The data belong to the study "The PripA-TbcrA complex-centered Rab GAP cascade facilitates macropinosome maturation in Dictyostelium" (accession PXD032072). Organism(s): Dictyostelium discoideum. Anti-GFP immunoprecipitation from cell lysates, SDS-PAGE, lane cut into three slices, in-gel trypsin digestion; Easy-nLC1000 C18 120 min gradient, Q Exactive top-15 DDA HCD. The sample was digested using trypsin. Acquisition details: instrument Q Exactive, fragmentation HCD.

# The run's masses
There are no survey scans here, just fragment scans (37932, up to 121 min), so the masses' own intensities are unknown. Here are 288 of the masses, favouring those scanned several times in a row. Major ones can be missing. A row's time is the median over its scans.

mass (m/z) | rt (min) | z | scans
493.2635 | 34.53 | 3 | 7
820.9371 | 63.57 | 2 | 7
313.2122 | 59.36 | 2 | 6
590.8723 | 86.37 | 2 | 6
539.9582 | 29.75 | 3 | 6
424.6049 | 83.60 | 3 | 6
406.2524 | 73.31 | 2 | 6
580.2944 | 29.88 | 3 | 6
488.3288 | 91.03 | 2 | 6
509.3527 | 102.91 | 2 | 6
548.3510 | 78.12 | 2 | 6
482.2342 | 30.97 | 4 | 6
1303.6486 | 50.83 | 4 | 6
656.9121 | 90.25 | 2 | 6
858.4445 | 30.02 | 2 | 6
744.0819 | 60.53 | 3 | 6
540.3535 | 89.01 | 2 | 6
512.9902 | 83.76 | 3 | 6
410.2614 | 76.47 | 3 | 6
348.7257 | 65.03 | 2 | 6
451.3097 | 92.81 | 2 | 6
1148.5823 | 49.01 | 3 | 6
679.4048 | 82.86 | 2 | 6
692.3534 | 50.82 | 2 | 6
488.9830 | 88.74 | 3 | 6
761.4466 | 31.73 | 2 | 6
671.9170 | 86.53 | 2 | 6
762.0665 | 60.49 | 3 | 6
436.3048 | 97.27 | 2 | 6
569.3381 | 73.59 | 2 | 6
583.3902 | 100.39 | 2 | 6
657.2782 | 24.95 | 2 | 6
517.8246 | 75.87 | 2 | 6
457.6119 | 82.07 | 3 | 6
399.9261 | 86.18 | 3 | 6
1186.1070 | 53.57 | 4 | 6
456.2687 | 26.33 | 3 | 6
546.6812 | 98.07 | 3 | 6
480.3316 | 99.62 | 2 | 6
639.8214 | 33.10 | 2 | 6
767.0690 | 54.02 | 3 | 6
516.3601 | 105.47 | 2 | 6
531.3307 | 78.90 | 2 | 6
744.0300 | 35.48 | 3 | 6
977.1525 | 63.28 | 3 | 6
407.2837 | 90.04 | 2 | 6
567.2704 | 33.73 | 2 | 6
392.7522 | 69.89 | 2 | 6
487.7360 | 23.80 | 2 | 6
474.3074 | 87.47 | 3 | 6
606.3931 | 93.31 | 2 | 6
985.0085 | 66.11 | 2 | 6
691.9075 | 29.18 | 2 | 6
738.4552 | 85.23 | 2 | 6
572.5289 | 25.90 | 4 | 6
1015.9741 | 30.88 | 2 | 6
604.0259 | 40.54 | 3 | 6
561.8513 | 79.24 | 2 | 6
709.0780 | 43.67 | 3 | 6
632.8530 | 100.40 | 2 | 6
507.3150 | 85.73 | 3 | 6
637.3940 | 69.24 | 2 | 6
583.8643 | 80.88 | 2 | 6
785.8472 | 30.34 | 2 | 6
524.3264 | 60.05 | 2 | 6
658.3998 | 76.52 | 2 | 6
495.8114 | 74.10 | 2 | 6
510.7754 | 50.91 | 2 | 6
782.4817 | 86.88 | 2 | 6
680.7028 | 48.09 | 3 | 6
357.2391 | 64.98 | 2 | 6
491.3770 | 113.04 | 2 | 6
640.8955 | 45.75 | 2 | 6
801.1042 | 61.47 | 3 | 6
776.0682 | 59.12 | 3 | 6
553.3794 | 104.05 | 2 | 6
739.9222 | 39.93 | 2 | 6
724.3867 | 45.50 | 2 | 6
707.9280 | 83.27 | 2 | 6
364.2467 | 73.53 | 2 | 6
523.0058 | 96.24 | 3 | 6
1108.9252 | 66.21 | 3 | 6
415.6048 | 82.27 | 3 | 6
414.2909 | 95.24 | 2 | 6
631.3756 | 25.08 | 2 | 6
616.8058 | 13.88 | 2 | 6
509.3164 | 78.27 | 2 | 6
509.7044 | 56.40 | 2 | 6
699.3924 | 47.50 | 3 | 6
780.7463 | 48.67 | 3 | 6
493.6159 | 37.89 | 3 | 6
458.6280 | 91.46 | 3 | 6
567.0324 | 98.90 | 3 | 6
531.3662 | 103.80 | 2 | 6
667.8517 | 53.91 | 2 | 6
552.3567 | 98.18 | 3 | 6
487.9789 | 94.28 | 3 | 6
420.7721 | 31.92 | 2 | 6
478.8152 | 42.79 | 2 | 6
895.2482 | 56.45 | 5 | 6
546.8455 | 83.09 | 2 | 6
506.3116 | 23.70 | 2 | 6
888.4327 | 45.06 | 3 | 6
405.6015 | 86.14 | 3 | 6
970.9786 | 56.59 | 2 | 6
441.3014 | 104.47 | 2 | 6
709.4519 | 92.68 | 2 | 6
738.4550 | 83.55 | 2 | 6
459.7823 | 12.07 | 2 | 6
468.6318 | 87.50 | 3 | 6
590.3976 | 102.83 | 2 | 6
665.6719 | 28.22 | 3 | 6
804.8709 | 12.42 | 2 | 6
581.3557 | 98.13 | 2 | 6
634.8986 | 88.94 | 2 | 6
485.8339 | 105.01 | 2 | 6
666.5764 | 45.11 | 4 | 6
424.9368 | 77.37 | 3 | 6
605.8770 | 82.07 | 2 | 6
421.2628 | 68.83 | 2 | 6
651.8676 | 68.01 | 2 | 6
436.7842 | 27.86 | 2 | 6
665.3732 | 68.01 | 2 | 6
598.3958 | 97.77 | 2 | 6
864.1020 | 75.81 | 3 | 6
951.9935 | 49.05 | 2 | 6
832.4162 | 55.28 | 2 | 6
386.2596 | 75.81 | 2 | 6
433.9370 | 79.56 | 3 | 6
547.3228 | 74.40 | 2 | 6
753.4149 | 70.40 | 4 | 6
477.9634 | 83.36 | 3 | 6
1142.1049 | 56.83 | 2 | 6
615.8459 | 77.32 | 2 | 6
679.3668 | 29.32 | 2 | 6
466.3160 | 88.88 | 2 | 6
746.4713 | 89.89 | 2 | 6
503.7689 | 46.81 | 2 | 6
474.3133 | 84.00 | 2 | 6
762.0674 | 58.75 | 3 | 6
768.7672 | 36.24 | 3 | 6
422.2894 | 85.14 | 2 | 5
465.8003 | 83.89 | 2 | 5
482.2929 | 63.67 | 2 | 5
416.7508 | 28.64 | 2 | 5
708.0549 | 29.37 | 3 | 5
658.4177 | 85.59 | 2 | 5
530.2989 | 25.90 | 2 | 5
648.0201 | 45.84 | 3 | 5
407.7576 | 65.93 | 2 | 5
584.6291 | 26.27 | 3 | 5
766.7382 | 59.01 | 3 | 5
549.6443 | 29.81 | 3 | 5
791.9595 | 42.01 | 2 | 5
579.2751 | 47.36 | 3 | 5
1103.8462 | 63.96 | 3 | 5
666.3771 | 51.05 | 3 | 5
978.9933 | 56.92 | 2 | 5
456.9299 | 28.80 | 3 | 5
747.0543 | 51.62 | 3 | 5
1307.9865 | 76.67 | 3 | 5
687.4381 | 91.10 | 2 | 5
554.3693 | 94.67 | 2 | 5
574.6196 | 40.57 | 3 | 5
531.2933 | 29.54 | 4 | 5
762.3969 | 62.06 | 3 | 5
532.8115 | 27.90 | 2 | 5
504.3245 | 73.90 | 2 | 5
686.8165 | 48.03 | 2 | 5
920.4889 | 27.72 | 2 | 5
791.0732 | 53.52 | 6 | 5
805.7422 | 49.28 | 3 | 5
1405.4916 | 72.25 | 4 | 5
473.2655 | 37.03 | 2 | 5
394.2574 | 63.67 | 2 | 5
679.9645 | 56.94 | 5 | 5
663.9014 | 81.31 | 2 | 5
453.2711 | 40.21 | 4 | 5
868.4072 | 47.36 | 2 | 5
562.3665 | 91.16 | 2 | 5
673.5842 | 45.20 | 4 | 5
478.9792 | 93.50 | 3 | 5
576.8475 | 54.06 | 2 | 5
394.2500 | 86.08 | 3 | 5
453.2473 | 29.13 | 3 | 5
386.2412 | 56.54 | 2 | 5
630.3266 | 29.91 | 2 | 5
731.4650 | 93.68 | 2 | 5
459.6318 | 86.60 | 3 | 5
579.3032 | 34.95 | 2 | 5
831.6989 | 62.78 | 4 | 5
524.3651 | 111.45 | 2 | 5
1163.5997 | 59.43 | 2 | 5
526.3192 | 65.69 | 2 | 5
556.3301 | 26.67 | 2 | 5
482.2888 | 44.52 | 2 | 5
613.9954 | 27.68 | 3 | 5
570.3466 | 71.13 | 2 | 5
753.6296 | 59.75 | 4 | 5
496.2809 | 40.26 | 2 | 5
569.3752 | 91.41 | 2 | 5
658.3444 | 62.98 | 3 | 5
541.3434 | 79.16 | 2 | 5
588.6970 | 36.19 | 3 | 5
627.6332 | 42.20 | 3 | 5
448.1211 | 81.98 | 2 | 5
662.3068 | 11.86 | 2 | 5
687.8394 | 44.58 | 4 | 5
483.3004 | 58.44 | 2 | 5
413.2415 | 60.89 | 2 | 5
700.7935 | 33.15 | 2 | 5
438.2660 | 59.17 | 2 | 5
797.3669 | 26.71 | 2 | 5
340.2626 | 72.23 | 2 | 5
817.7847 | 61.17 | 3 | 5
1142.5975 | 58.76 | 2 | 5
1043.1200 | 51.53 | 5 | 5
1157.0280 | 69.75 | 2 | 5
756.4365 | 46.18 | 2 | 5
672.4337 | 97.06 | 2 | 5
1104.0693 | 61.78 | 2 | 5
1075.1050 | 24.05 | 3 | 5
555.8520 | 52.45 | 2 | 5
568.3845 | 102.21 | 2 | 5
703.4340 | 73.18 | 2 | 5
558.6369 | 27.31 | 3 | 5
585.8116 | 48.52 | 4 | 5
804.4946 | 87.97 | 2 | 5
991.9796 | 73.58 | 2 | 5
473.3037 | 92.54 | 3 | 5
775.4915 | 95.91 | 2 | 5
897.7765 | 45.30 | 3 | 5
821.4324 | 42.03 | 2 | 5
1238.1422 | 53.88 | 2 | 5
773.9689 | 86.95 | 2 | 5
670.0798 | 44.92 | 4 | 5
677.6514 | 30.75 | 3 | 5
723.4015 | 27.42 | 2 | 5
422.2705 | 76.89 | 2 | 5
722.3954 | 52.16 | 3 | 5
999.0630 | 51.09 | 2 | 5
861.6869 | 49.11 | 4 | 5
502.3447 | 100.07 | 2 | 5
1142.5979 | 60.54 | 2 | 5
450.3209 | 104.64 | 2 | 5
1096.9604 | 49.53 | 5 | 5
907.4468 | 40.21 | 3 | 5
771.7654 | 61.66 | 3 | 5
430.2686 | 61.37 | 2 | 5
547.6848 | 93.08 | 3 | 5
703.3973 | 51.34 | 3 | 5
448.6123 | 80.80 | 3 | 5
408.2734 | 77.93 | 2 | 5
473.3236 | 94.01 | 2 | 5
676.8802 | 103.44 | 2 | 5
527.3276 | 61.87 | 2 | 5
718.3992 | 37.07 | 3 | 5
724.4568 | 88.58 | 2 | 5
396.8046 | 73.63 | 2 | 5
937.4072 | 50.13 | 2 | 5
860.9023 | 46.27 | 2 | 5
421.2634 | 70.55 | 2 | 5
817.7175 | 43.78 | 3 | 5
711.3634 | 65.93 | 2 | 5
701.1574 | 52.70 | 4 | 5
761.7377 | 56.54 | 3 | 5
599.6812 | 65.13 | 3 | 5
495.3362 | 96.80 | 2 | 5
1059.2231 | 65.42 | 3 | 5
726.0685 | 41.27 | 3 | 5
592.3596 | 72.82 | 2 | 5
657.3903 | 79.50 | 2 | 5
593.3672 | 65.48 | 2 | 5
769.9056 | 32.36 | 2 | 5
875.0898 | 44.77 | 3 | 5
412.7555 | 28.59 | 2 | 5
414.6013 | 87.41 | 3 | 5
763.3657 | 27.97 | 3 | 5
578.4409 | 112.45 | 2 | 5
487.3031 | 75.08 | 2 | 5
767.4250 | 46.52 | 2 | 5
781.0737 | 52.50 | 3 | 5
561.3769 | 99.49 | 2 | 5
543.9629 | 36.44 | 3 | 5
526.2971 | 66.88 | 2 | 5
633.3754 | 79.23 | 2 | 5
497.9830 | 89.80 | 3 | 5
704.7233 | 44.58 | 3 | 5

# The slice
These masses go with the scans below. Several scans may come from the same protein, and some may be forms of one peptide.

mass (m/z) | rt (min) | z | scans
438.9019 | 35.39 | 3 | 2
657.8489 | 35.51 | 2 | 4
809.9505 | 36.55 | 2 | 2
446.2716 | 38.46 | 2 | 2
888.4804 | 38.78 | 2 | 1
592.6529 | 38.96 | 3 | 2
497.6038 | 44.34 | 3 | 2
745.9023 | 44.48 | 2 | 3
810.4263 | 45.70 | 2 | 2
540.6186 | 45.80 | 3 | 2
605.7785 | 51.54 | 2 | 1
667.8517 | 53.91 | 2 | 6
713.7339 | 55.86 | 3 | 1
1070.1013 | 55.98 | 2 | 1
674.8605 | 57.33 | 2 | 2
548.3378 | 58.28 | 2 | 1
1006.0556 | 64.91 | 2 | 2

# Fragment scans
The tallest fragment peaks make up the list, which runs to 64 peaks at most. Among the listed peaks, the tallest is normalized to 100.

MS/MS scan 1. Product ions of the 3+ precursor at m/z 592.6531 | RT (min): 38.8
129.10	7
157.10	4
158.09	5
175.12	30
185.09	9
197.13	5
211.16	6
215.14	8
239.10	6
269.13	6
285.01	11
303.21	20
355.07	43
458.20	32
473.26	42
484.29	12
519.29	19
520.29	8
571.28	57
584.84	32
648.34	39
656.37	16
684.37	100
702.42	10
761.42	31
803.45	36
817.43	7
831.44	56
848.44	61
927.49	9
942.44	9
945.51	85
Peaks accounted for: 175.12 is y1 +R; 303.21 is y2 +K; 519.29 is y4 +SE; 648.34 is y5 +E; 761.42 is y6 +I; 848.44 is y7 +S; 945.51 is y8 +P; 473.26 is y8 2+; 458.20 is b4; 571.28 is b5 +L; 684.37 is b6 +L; 831.44 is b7 +F; 158.09 is y1-NH3; 927.49 is y8-H2O; 269.13 is b2-NH3; 656.37 is a6; 803.45 is a7; 157.10 is int. PS-CO; 185.09 is int. PS
Likeliest peptide: ERGDLLFPSIESEKR
Reliability: 0.99
Other possibilities: none found
From: Small ribosomal subunit protein eS27 (rps27, Q8T1V4)

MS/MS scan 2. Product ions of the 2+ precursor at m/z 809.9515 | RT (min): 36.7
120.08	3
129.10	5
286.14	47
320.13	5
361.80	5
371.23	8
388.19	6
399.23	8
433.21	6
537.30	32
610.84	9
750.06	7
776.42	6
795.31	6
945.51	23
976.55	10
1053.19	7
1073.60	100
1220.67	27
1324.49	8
Peaks accounted for: 776.42 is y6; 976.55 is y8 +SI; 1073.60 is y9 +P; 537.30 is y9 2+; 1220.67 is y10 +F; 610.84 is y10 2+; 286.14 is b3 +GDL; 399.23 is b4 +L; 129.10 is y1-H2O; 371.23 is a4; 120.08 is immonium F
Likeliest peptide: GDLLFPSIESEKRK
Reliability: 0.90
Other possibilities: none found
From: Small ribosomal subunit protein eS27 (rps27, Q8T1V4)

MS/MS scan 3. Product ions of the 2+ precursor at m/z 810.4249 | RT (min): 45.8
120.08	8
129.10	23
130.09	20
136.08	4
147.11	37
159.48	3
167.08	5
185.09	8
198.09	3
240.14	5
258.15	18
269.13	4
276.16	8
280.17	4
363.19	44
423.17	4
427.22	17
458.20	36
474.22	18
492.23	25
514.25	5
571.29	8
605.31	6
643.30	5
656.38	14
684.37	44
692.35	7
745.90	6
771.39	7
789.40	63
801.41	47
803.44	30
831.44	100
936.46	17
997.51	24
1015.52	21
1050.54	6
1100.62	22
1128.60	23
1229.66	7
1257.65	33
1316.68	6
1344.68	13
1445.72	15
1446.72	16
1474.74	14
Compared with scan 1, this peptide measures about 156.10 Da lighter. Recurring here: scan 1's b4, b5, b6 and b7. Moved by the same mass: that scan's y2 to 147.11 (y1 here), y4 to 363.19 (y3 here), y5 to 492.23 (y4 here), y6 to 605.31 (y5 here), y7 to 692.35 (y6 here).
Peaks accounted for: 147.11 is y1 +K; 276.16 is y2 +E; 363.19 is y3 +S; 492.23 is y4 +E; 605.31 is y5 +I; 692.35 is y6 +S; 789.40 is y7 +P; 936.46 is y8 +F; 745.90 is y13 2+; 458.20 is b4; 571.29 is b5 +L; 684.37 is b6 +L; 831.44 is b7 +F; 1015.52 is b9 +PS; 1128.60 is b10 +I; 1257.65 is b11 +E; 1344.68 is b12 +S; 129.10 is y1-H2O; 130.09 is y1-NH3; 258.15 is y2-H2O; 474.22 is y4-H2O; 771.39 is y7-H2O; 1316.68 is y12-H2O; 269.13 is b2-NH3; 997.51 is b9-H2O; 656.38 is a6; 803.44 is a7; 1100.62 is a10; 1229.66 is a11; 801.41 is p-H2O 2+; 167.08 is int. PS-H2O; 185.09 is int. PS; 427.22 is int. PSIE; 514.25 is int. PSIES; 120.08 is immonium F
Likeliest peptide: ERGDLLFPSIESEK
Reliability: 0.99
Other possibilities: none found
From: Small ribosomal subunit protein eS27 (rps27, Q8T1V4)

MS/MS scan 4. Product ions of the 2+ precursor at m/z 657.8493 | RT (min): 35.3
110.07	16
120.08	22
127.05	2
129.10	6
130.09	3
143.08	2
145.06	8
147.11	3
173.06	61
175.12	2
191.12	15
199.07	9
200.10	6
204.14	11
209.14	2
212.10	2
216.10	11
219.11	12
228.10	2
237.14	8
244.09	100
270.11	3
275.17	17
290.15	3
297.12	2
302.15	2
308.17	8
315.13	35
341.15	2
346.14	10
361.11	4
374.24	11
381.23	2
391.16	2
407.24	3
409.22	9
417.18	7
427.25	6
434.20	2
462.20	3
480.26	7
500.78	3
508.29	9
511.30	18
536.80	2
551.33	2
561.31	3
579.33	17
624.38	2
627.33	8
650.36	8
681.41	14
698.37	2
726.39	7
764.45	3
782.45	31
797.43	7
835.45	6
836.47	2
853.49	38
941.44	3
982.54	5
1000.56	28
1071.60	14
Peaks accounted for: 147.11 is y1 +K; 204.14 is y2 +G; 275.17 is y3 +A; 374.24 is y4 +V; 511.30 is y5 +H; 624.38 is y6 +I; 681.41 is y7 +G; 782.45 is y8 +T; 853.49 is y9 +A; 427.25 is y9 2+; 1000.56 is y10 +F; 500.78 is y10 2+; 1071.60 is y11 +A; 173.06 is b2 +DG; 244.09 is b3 +A; 315.13 is b4 +A; 462.20 is b5 +F; 941.44 is b10; 129.10 is y1-H2O; 130.09 is y1-NH3; 764.45 is y8-H2O; 836.47 is y9-NH3; 982.54 is y10-H2O; 297.12 is b4-H2O; 145.06 is a2; 216.10 is a3; 434.20 is a5; 143.08 is int. AA; 191.12 is int. AF-CO; 200.10 is int. GAA; 209.14 is int. HV-CO; 219.11 is int. AF; 237.14 is int. HV; 290.15 is int. AAF; 308.17 is int. GIH; 407.24 is int. GIHV; 409.22 is int. TGIH; 110.07 is immonium H; 120.08 is immonium F
Likeliest peptide: DGAAFATGIHVAGK
Reliability: 0.99
Other possibilities: none found
From: Profilin-2 (proB, P26200)

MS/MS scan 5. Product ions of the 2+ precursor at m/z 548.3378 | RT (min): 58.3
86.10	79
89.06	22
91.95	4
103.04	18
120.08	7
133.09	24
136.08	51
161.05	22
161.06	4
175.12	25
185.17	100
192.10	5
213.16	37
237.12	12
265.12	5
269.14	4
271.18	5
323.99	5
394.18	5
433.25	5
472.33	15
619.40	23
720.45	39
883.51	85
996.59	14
Peaks accounted for: 175.12 is y1 +R; 472.33 is y4 +ALL; 619.40 is y5 +F; 720.45 is y6 +T; 883.51 is y7 +Y; 996.59 is y8 +L; 213.16 is b2 +VL; 271.18 is y2-NH3; 433.25 is y7-H2O 2+; 185.17 is a2; 237.12 is int. YT-CO; 265.12 is int. YT; 86.10 is immonium L/I; 120.08 is immonium F; 136.08 is immonium Y
Likeliest peptide: VLYTFALLR
Reliability: 0.99
Other possibilities: none found
From: Mitochondrial import inner membrane translocase subunit tim17 (timm17, Q54K35)

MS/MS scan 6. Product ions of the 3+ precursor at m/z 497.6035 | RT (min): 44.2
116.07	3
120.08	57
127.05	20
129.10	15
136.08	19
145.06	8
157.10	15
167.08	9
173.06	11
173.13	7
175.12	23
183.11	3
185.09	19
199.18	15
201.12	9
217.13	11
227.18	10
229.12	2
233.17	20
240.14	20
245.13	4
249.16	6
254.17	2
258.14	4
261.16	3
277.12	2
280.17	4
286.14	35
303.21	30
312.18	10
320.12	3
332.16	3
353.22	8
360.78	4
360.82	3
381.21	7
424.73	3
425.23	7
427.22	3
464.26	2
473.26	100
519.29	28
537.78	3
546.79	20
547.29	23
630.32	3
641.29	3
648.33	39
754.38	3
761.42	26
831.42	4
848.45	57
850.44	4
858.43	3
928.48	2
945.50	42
Relative to scan 2, this peptide measures about 128.10 Da lighter. Shared peaks include that scan's b3. Shifted by that mass, divided by the ion's charge: that scan's y6 to 648.33 (y5 here), y8 to 848.45 (y7 here), y9 to 945.50 (y8 here), y9 2+ to 473.26 (y8 2+ here), y10 2+ to 546.79 (y9 2+ here).
Peaks accounted for: 175.12 is y1 +R; 303.21 is y2 +K; 519.29 is y4 +SE; 648.33 is y5 +E; 761.42 is y6 +I; 381.21 is y6 2+; 848.45 is y7 +S; 424.73 is y7 2+; 945.50 is y8 +P; 473.26 is y8 2+; 546.79 is y9 2+ +F; 173.06 is b2 +GD; 286.14 is b3 +L; 630.32 is y5-H2O; 831.42 is y7-NH3; 928.48 is y8-NH3; 537.78 is y9-H2O 2+; 145.06 is a2; 258.14 is a3; 157.10 is int. PS-CO; 167.08 is int. PS-H2O; 173.13 is int. SI-CO; 183.11 is int. SI-H2O; 185.09 is int. PS; 199.18 is int. LL-CO; 201.12 is int. SI; 217.13 is int. FP-CO; 227.18 is int. LL; 229.12 is int. DL; 233.17 is int. LF-CO; 245.13 is int. FP; 261.16 is int. LF; 332.16 is int. FPS; 427.22 is int. PSIE; 120.08 is immonium F; 547.29 is y9 2+ 13C
Likeliest peptide: GDLLFPSIESEKR
Reliability: 0.99
Other possibilities: none found
From: Small ribosomal subunit protein eS27 (rps27, Q8T1V4)

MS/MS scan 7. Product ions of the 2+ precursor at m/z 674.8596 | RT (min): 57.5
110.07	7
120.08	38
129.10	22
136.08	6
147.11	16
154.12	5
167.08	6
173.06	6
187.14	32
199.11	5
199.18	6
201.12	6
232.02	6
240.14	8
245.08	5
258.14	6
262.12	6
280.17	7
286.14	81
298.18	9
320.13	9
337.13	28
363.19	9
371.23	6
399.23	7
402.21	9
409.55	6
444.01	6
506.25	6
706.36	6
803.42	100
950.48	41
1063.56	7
Against scan 6, this peptide measures about 142.08 Da lighter. Recurring here: scan 6's b2 and b3. Shifted by that mass, divided by the ion's charge: that scan's y5 to 506.25 (y4 here), y7 to 706.36 (y6 here), y8 to 803.42 (y7 here), y8 2+ to 402.21 (y7 2+ here).
Peaks accounted for: 147.11 is y1 +K; 363.19 is y3 +SE; 506.25 is y4 +E(+14.02); 706.36 is y6 +SI; 803.42 is y7 +P; 402.21 is y7 2+; 950.48 is y8 +F; 1063.56 is y9 +L; 173.06 is b2 +GD; 286.14 is b3 +L; 399.23 is b4 +L; 129.10 is y1-H2O; 258.14 is a3; 371.23 is a4; 201.12 is int. SI; 280.17 is int. PSI-H2O; 298.18 is int. PSI; 120.08 is immonium F
Likeliest peptide: GDLLFPSIE(+14.02)SEK
Reliability: 0.90
Other possibilities: none found
From: Small ribosomal subunit protein eS27 (rps27, Q8T1V4)

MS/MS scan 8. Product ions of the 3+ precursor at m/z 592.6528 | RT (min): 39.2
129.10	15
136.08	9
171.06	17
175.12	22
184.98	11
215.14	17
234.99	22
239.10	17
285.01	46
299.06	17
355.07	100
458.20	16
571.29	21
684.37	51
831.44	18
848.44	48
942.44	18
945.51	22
Same precursor as scan 1 and at about the same time. Shared peaks include that scan's b4, b5, b6, b7, y1, y7 and y8.
Peaks accounted for: 175.12 is y1 +R; 848.44 is y7; 945.51 is y8 +P; 458.20 is b4; 571.29 is b5 +L; 684.37 is b6 +L; 831.44 is b7 +F
Likeliest peptide: ERGDLLFPSIESEKR
Reliability: 0.90
Other possibilities: none found
From: Small ribosomal subunit protein eS27 (rps27, Q8T1V4)

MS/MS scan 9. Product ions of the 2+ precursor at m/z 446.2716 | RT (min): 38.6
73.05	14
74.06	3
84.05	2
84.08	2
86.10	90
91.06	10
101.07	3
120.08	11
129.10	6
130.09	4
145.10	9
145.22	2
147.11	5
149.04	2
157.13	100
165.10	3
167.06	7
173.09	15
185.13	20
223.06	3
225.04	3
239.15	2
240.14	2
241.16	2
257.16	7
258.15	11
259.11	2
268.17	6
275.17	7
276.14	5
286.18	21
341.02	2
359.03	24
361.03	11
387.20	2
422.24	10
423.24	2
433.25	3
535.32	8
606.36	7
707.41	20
Peaks accounted for: 147.11 is y1 +K; 275.17 is y2 +Q; 422.24 is y3 +F; 535.32 is y4 +L; 268.17 is y4 2+; 606.36 is y5 +A; 707.41 is y6 +T; 185.13 is b2 +AI; 286.18 is b3 +T; 129.10 is y1-H2O; 130.09 is y1-NH3; 257.16 is y2-H2O; 258.15 is y2-NH3; 157.13 is a2; 145.10 is int. TA-CO; 173.09 is int. TA; 276.14 is int. FQ; 433.25 is int. TALF; 74.06 is immonium T; 84.05 is immonium Q-NH3; 84.08 is immonium K-NH3; 86.10 is immonium L/I; 101.07 is immonium Q; 120.08 is immonium F
Likeliest peptide: AITALFQK
Reliability: 0.99
Other possibilities: none found
From: Profilin-2 (proB, P26200)

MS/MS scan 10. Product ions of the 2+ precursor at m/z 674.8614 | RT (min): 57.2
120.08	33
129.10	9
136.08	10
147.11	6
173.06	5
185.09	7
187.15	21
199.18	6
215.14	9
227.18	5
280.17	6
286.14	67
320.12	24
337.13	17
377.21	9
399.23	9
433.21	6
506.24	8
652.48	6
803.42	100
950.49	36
Same precursor as scan 7 and at about the same time. A modification may sit on another residue here, which would move the fragments between the two sites. The peaks in common include scan 7's b2, b3, b4, y1, y4, y7 and y8.
Peaks accounted for: 147.11 is y1 +K; 377.21 is y3 +SE(+14.02); 506.24 is y4 +E; 803.42 is y7 +PSI; 950.49 is y8 +F; 173.06 is b2 +GD; 286.14 is b3 +L; 399.23 is b4 +L; 129.10 is y1-H2O; 185.09 is int. PS; 199.18 is int. LL-CO; 227.18 is int. LL; 120.08 is immonium F
Likeliest peptide: GDLLFPSIESE(+14.02)K
Reliability: 0.80
Other possibilities: GDLLFPSIE(+14.02)SEK 0.10
The peaks do not settle the modification site.
From: Small ribosomal subunit protein eS27 (rps27, Q8T1V4)

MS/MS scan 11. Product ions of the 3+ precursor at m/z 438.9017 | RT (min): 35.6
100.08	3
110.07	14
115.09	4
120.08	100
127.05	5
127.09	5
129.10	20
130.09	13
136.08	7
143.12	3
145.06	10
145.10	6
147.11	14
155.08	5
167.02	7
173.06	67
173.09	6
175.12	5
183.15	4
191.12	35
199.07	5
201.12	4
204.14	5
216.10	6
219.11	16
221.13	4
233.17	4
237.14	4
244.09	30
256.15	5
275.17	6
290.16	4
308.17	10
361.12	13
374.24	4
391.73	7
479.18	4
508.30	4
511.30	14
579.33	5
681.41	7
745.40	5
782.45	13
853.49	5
The same neutral mass as scan 4, in a different charge state and at about the same time. The peaks in common include that scan's y1, y2, y3, y4, y5, y7, y8 and y9.
Peaks accounted for: 147.11 is y1 +K; 204.14 is y2 +G; 275.17 is y3 +A; 374.24 is y4 +V; 511.30 is y5 +H; 256.15 is y5 2+; 681.41 is y7 +GI; 782.45 is y8 +T; 391.73 is y8 2+; 853.49 is y9 +A; 173.06 is b2 +DG; 244.09 is b3 +A; 129.10 is y1-H2O; 130.09 is y1-NH3; 145.06 is a2; 216.10 is a3; 145.10 is int. AT-CO; 155.08 is int. AT-H2O; 173.09 is int. AT; 191.12 is int. AF-CO; 219.11 is int. AF; 237.14 is int. HV; 308.17 is int. GIH; 110.07 is immonium H; 120.08 is immonium F
Likeliest peptide: DGAAFATGIHVAGK
Reliability: 0.99
Other possibilities: none found
From: Profilin-2 (proB, P26200)

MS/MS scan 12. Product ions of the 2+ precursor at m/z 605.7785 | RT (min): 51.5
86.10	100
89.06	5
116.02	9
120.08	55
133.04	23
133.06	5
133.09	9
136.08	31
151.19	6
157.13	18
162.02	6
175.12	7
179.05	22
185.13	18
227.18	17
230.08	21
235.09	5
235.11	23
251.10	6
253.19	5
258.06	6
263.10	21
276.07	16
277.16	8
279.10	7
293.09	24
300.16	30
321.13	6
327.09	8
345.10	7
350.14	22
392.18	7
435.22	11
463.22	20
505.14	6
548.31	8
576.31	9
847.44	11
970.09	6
Peaks accounted for: 179.05 is y1 +C(+57.02); 293.09 is y2 +N; 185.13 is b2 +LA; 300.16 is b3 +D; 463.22 is b4 +Y; 576.31 is b5 +L; 276.07 is y2-NH3; 505.14 is y4-NH3; 157.13 is a2; 435.22 is a4; 548.31 is a5; 227.18 is int. LI; 230.08 is int. DN; 251.10 is int. DY-CO; 277.16 is int. YL; 279.10 is int. DY; 350.14 is int. ADY; 392.18 is int. DYL; 86.10 is immonium L/I; 133.04 is immonium C(cam); 136.08 is immonium Y
Likeliest peptide: LADYLIDNNC(+57.02)
Reliability: 0.99
Other possibilities: none found
From: Profilin-2 (proB, P26200)

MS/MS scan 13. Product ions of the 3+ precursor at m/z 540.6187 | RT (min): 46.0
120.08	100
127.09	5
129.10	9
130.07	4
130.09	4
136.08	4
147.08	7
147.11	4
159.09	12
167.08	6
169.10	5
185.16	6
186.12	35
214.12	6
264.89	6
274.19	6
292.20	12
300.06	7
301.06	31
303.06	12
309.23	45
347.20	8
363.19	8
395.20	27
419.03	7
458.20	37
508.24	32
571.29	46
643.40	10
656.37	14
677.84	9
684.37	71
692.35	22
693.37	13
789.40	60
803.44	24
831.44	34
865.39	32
Same neutral mass as scan 3, at another charge and at about the same time. The peaks in common include that scan's b4, b5, b6, b7, y1, y3, y6 and y7.
Peaks accounted for: 147.11 is y1 +K; 363.19 is y3 +SE; 692.35 is y6 +SIE; 789.40 is y7 +P; 395.20 is y7 2+; 458.20 is b4; 571.29 is b5 +L; 684.37 is b6 +L; 831.44 is b7 +F; 129.10 is y1-H2O; 130.09 is y1-NH3; 656.37 is a6; 803.44 is a7; 120.08 is immonium F
Likeliest peptide: ERGDLLFPSIESEK
Reliability: 0.99
Other possibilities: none found
From: Small ribosomal subunit protein eS27 (rps27, Q8T1V4)

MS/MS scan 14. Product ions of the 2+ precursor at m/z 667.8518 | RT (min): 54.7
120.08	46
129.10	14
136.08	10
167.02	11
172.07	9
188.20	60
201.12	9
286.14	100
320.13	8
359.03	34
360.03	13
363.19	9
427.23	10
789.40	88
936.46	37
Compared with scan 7, the neutral mass is about 14.02 Da lighter. The peaks in common include scan 7's b3 and y3. Moved by the same mass: that scan's y7 to 789.40, y8 to 936.46.
Peaks accounted for: 363.19 is y3 +SEK; 789.40 is y7; 936.46 is y8 +F; 286.14 is b3 +GDL; 129.10 is y1-H2O; 201.12 is int. SI; 120.08 is immonium F
Likeliest peptide: GDLLFPSIESEK
Reliability: 0.90
Other possibilities: none found
From: Small ribosomal subunit protein eS27 (rps27, Q8T1V4)

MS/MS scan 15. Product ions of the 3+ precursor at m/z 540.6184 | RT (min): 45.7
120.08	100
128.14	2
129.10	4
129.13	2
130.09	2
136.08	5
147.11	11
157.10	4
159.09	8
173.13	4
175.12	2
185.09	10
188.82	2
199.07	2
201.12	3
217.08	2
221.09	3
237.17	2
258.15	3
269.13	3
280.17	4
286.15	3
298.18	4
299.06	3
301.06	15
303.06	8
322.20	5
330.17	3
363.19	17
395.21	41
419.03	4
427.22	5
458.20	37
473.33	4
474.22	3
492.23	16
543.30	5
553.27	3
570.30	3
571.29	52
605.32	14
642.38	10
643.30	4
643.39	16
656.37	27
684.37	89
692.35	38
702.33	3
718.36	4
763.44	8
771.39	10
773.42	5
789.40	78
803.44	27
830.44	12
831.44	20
The same precursor as scan 13 and at about the same time. The peaks in common include scan 13's b5, b6, b7, y1, y3, y6, y7 and y7 2+.
Peaks accounted for: 147.11 is y1 +K; 363.19 is y3 +SE; 492.23 is y4 +E; 605.32 is y5 +I; 692.35 is y6 +S; 789.40 is y7 +P; 395.21 is y7 2+; 286.15 is b2 +ER; 458.20 is b4 +GD; 571.29 is b5 +L; 684.37 is b6 +L; 831.44 is b7 +F; 129.10 is y1-H2O; 130.09 is y1-NH3; 258.15 is y2-H2O; 474.22 is y4-H2O; 771.39 is y7-H2O; 269.13 is b2-NH3; 221.09 is b4-NH3 2+; 553.27 is b5-H2O; 656.37 is a6; 803.44 is a7; 157.10 is int. PS-CO; 173.13 is int. SI-CO; 185.09 is int. PS; 199.07 is int. ES-H2O; 201.12 is int. SI; 217.08 is int. ES; 280.17 is int. PSI-H2O; 298.18 is int. PSI; 330.17 is int. SIE; 427.22 is int. PSIE; 643.30 is int. PSIESE; 120.08 is immonium F
Likeliest peptide: ERGDLLFPSIESEK
Reliability: 0.99
Other possibilities: none found
From: Small ribosomal subunit protein eS27 (rps27, Q8T1V4)

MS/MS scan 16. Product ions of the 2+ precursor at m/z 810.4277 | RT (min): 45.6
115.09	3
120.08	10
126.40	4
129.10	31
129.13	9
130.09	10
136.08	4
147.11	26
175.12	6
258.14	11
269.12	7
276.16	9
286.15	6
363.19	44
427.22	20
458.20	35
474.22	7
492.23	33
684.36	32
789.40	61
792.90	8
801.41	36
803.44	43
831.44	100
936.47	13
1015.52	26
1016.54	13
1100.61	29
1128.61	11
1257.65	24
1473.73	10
Same precursor as scan 3 and at about the same time. Recurring here: that scan's b10, b11, y1, y2, y3, y4, y7 and y8.
Peaks accounted for: 147.11 is y1 +K; 276.16 is y2 +E; 363.19 is y3 +S; 492.23 is y4 +E; 789.40 is y7 +PSI; 936.47 is y8 +F; 286.15 is b2 +ER; 458.20 is b4 +GD; 831.44 is b7 +LLF; 1015.52 is b9 +PS; 1128.61 is b10 +I; 1257.65 is b11 +E; 1473.73 is b13 +SE; 129.10 is y1-H2O; 130.09 is y1-NH3; 258.14 is y2-H2O; 474.22 is y4-H2O; 269.12 is b2-NH3; 803.44 is a7; 1100.61 is a10; 801.41 is p-H2O 2+; 427.22 is int. PSIE; 120.08 is immonium F
Likeliest peptide: ERGDLLFPSIESEK
Reliability: 0.99
Other possibilities: none found
From: Small ribosomal subunit protein eS27 (rps27, Q8T1V4)

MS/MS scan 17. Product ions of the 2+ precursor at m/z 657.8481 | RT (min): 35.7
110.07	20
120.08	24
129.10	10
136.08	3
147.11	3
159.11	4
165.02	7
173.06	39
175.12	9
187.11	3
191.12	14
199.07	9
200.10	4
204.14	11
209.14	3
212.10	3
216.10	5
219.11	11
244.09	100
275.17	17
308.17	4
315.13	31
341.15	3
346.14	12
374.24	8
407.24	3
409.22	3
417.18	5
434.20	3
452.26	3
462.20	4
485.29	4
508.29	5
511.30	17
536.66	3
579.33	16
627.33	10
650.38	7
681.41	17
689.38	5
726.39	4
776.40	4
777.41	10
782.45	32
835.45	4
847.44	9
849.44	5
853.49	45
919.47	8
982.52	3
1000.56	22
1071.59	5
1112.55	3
The same neutral mass as scan 11, at another charge and at about the same time. Recurring here: scan 11's y1, y2, y3, y4, y5, y7, y8 and y9.
Peaks accounted for: 147.11 is y1 +K; 204.14 is y2 +G; 275.17 is y3 +A; 374.24 is y4 +V; 511.30 is y5 +H; 681.41 is y7 +GI; 782.45 is y8 +T; 853.49 is y9 +A; 1000.56 is y10 +F; 1071.59 is y11 +A; 173.06 is b2 +DG; 244.09 is b3 +A; 315.13 is b4 +A; 462.20 is b5 +F; 129.10 is y1-H2O; 187.11 is y2-NH3; 216.10 is a3; 434.20 is a5; 191.12 is int. AF-CO; 200.10 is int. GAA; 219.11 is int. AF; 308.17 is int. GIH; 407.24 is int. GIHV; 409.22 is int. TGIH; 110.07 is immonium H; 120.08 is immonium F
Likeliest peptide: DGAAFATGIHVAGK
Reliability: 0.99
Other possibilities: none found
From: Profilin-2 (proB, P26200)

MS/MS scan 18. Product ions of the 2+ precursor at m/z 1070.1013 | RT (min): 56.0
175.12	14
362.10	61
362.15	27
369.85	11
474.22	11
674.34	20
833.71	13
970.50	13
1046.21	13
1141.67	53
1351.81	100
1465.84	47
Peaks accounted for: 175.12 is y1 +R; 1141.67 is y13; 1351.81 is y15 +PI; 1465.84 is y16 +N; 474.22 is b4; 674.34 is b6 +TV
Likeliest peptide: KTEDTVNPIAAGALTGGILAAR
Reliability: 0.60
Other possibilities: none found
From: Mitochondrial import inner membrane translocase subunit tim17 (timm17, Q54K35), if the peptide is right

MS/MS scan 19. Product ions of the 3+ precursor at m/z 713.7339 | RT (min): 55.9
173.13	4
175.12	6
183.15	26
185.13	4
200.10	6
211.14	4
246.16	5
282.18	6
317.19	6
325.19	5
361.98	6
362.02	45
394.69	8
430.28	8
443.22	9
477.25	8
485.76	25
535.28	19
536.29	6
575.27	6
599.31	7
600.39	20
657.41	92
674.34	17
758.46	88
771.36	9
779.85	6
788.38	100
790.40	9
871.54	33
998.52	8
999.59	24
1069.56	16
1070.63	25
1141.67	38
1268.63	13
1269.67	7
Peaks accounted for: 175.12 is y1 +R; 246.16 is y2 +A; 317.19 is y3 +A; 430.28 is y4 +L; 600.39 is y6 +GI; 657.41 is y7 +G; 758.46 is y8 +T; 871.54 is y9 +L; 999.59 is y11 +GA; 1070.63 is y12 +A; 1141.67 is y13 +A; 575.27 is b5; 674.34 is b6 +V; 788.38 is b7 +N; 394.69 is b7 2+; 443.22 is b8 2+ +P; 998.52 is b9 +I; 1069.56 is b10 +A; 535.28 is b10 2+; 599.31 is b12 2+ +AG; 1268.63 is b13 +A; 771.36 is b7-NH3; 790.40 is b17-NH3 2+; 183.15 is int. PI-CO; 185.13 is int. IA; 200.10 is int. AAG; 211.14 is int. PI; 282.18 is int. PIA; 325.19 is int. NPI
Likeliest peptide: KTEDTVNPIAAGALTGGILAAR
Reliability: 0.99
Other possibilities: none found
From: Mitochondrial import inner membrane translocase subunit tim17 (timm17, Q54K35)

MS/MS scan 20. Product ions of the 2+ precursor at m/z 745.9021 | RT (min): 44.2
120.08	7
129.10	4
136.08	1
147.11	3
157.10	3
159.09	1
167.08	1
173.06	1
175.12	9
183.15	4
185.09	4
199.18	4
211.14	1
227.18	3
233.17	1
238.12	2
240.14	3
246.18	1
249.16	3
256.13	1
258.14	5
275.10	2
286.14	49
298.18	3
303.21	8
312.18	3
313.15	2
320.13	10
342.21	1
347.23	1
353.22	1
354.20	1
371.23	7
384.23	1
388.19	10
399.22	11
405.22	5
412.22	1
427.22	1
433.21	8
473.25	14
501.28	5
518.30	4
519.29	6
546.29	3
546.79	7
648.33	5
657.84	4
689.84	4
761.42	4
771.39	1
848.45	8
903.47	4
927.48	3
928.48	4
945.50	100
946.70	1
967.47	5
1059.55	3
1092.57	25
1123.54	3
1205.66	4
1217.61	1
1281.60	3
Same neutral mass as scan 6, at another charge and at about the same time. Recurring here: scan 6's y2, y4, y5, y6, y7, y8, y8 2+ and y9 2+.
Peaks accounted for: 175.12 is y1 +R; 303.21 is y2 +K; 519.29 is y4 +SE; 648.33 is y5 +E; 761.42 is y6 +I; 848.45 is y7 +S; 945.50 is y8 +P; 473.25 is y8 2+; 1092.57 is y9 +F; 546.79 is y9 2+; 1205.66 is y10 +L; 173.06 is b2 +GD; 286.14 is b3 +L; 399.22 is b4 +L; 546.29 is b5 +F; 1059.55 is b10; 501.28 is y4-H2O; 927.48 is y8-H2O; 928.48 is y8-NH3; 258.14 is a3; 371.23 is a4; 518.30 is a5; 157.10 is int. PS-CO; 167.08 is int. PS-H2O; 185.09 is int. PS; 199.18 is int. LL-CO; 227.18 is int. LL; 298.18 is int. PSI; 342.21 is int. DLL; 427.22 is int. PSIE; 120.08 is immonium F
Likeliest peptide: GDLLFPSIESEKR
Reliability: 0.99
Other possibilities: none found
From: Small ribosomal subunit protein eS27 (rps27, Q8T1V4)

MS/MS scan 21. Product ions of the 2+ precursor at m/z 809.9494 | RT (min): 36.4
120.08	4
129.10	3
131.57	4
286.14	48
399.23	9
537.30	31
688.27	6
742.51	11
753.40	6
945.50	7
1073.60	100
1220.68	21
Same precursor as scan 2 and at about the same time. Shared peaks include scan 2's b3, b4, y9, y9 2+ and y10.
Peaks accounted for: 1073.60 is y9; 537.30 is y9 2+; 1220.68 is y10 +F; 286.14 is b3 +GDL; 399.23 is b4 +L; 129.10 is y1-H2O; 120.08 is immonium F
Likeliest peptide: GDLLFPSIESEKRK
Reliability: 0.60
Other possibilities: none found
From: Small ribosomal subunit protein eS27 (rps27, Q8T1V4), if the peptide is right

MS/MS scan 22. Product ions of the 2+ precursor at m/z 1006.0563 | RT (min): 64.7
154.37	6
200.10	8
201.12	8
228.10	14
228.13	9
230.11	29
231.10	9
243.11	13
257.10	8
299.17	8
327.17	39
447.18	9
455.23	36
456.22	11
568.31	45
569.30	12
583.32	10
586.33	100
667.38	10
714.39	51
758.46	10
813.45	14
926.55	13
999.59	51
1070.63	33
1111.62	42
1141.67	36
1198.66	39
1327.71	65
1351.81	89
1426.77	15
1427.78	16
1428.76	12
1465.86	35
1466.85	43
Against scan 19, this peptide measures about 128.08 Da lighter. Recurring here: that scan's y8, y11, y12 and y13. Shifted by that mass: scan 19's b5 to 447.18 (b4 here).
Peaks accounted for: 758.46 is y8; 999.59 is y11 +GAL; 1070.63 is y12 +A; 1141.67 is y13 +A; 1351.81 is y15 +PI; 1465.86 is y16 +N; 231.10 is b2 +TE; 447.18 is b4 +DT; 200.10 is int. AAG; 228.13 is int. GGI
Likeliest peptide: TEDTVNPIAAGALTGGILAAR
Reliability: 0.90
Other possibilities: none found
From: Mitochondrial import inner membrane translocase subunit tim17 (timm17, Q54K35)

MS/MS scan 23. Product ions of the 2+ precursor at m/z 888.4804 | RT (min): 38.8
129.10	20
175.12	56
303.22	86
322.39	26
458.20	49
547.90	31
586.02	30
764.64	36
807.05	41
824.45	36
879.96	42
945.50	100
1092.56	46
Same neutral mass as scan 1, in a different charge state and at about the same time. Shared peaks include scan 1's b4, y1, y2 and y8.
Peaks accounted for: 175.12 is y1 +R; 303.22 is y2 +K; 945.50 is y8; 458.20 is b4; 879.96 is p-NH3 2+
Likeliest peptide: ERGDLLFPSIESEKR
Reliability: 0.90
Other possibilities: none found
From: Small ribosomal subunit protein eS27 (rps27, Q8T1V4)

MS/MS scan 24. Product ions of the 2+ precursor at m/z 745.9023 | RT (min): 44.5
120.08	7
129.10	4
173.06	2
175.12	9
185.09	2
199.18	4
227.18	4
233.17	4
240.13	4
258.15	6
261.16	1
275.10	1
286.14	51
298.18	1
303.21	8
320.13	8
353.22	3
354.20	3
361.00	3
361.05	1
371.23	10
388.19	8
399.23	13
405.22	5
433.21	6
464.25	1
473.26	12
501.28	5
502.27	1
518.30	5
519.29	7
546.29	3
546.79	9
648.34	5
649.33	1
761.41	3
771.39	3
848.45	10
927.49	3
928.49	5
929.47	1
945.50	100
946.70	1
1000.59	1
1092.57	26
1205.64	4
The same precursor as scan 20 and at about the same time. Shared peaks include scan 20's y4, y5, y6, y7, y8, y8 2+, y9 and y9 2+.
Peaks accounted for: 175.12 is y1 +R; 303.21 is y2 +K; 519.29 is y4 +SE; 648.34 is y5 +E; 761.41 is y6 +I; 848.45 is y7 +S; 945.50 is y8 +P; 473.26 is y8 2+; 1092.57 is y9 +F; 546.79 is y9 2+; 173.06 is b2 +GD; 286.14 is b3 +L; 399.23 is b4 +L; 546.29 is b5 +F; 501.28 is y4-H2O; 927.49 is y8-H2O; 928.49 is y8-NH3; 464.25 is y8-H2O 2+; 258.15 is a3; 371.23 is a4; 518.30 is a5; 185.09 is int. PS; 199.18 is int. LL-CO; 227.18 is int. LL; 233.17 is int. LF-CO; 261.16 is int. LF; 298.18 is int. PSI; 120.08 is immonium F
Likeliest peptide: GDLLFPSIESEKR
Reliability: 0.99
Other possibilities: none found
From: Small ribosomal subunit protein eS27 (rps27, Q8T1V4)

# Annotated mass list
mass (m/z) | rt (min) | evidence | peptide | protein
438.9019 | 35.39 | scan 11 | DGAAFATGIHVAGK | proB
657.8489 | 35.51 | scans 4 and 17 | DGAAFATGIHVAGK | proB
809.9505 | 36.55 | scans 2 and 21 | GDLLFPSIESEKRK | rps27
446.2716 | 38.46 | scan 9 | AITALFQK | proB
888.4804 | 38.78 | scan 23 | ERGDLLFPSIESEKR | rps27
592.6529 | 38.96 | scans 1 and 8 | ERGDLLFPSIESEKR | rps27
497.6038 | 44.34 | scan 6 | GDLLFPSIESEKR | rps27
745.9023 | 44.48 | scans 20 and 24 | GDLLFPSIESEKR | rps27
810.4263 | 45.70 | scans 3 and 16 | ERGDLLFPSIESEK | rps27
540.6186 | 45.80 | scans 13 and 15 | ERGDLLFPSIESEK | rps27
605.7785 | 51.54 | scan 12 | LADYLIDNNC(+57.02) | proB
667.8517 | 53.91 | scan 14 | GDLLFPSIESEK | rps27
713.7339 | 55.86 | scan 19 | KTEDTVNPIAAGALTGGILAAR | timm17
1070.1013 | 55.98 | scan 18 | KTEDTVNPIAAGALTGGILAAR (uncertain) | timm17, if the peptide is right
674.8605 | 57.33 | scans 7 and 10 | GDLLFPSIE(+14.02)SEK | rps27
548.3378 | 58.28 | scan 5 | VLYTFALLR | timm17
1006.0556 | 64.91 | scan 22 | TEDTVNPIAAGALTGGILAAR | timm17

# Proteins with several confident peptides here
- Scans 1, 2, 3, 6, 7, 8, 10, 13, 14, 15, 16, 20, 23 and 24: 5 peptides of Small ribosomal subunit protein eS27 (rps27, Q8T1V4). These scans cover residues 4-19 of its 85 residues. Scan 21 may belong here too.
- Scans 4, 9, 11, 12 and 17: 3 peptides of Profilin-2 (proB, P26200). These scans cover residues 43-64 and 115-124 of its 124 residues.
- Scans 5, 19 and 22: 3 peptides of Mitochondrial import inner membrane translocase subunit tim17 (timm17, Q54K35). These scans cover residues 42-50 and 79-100 of its 183 residues. Scan 18 may belong here too.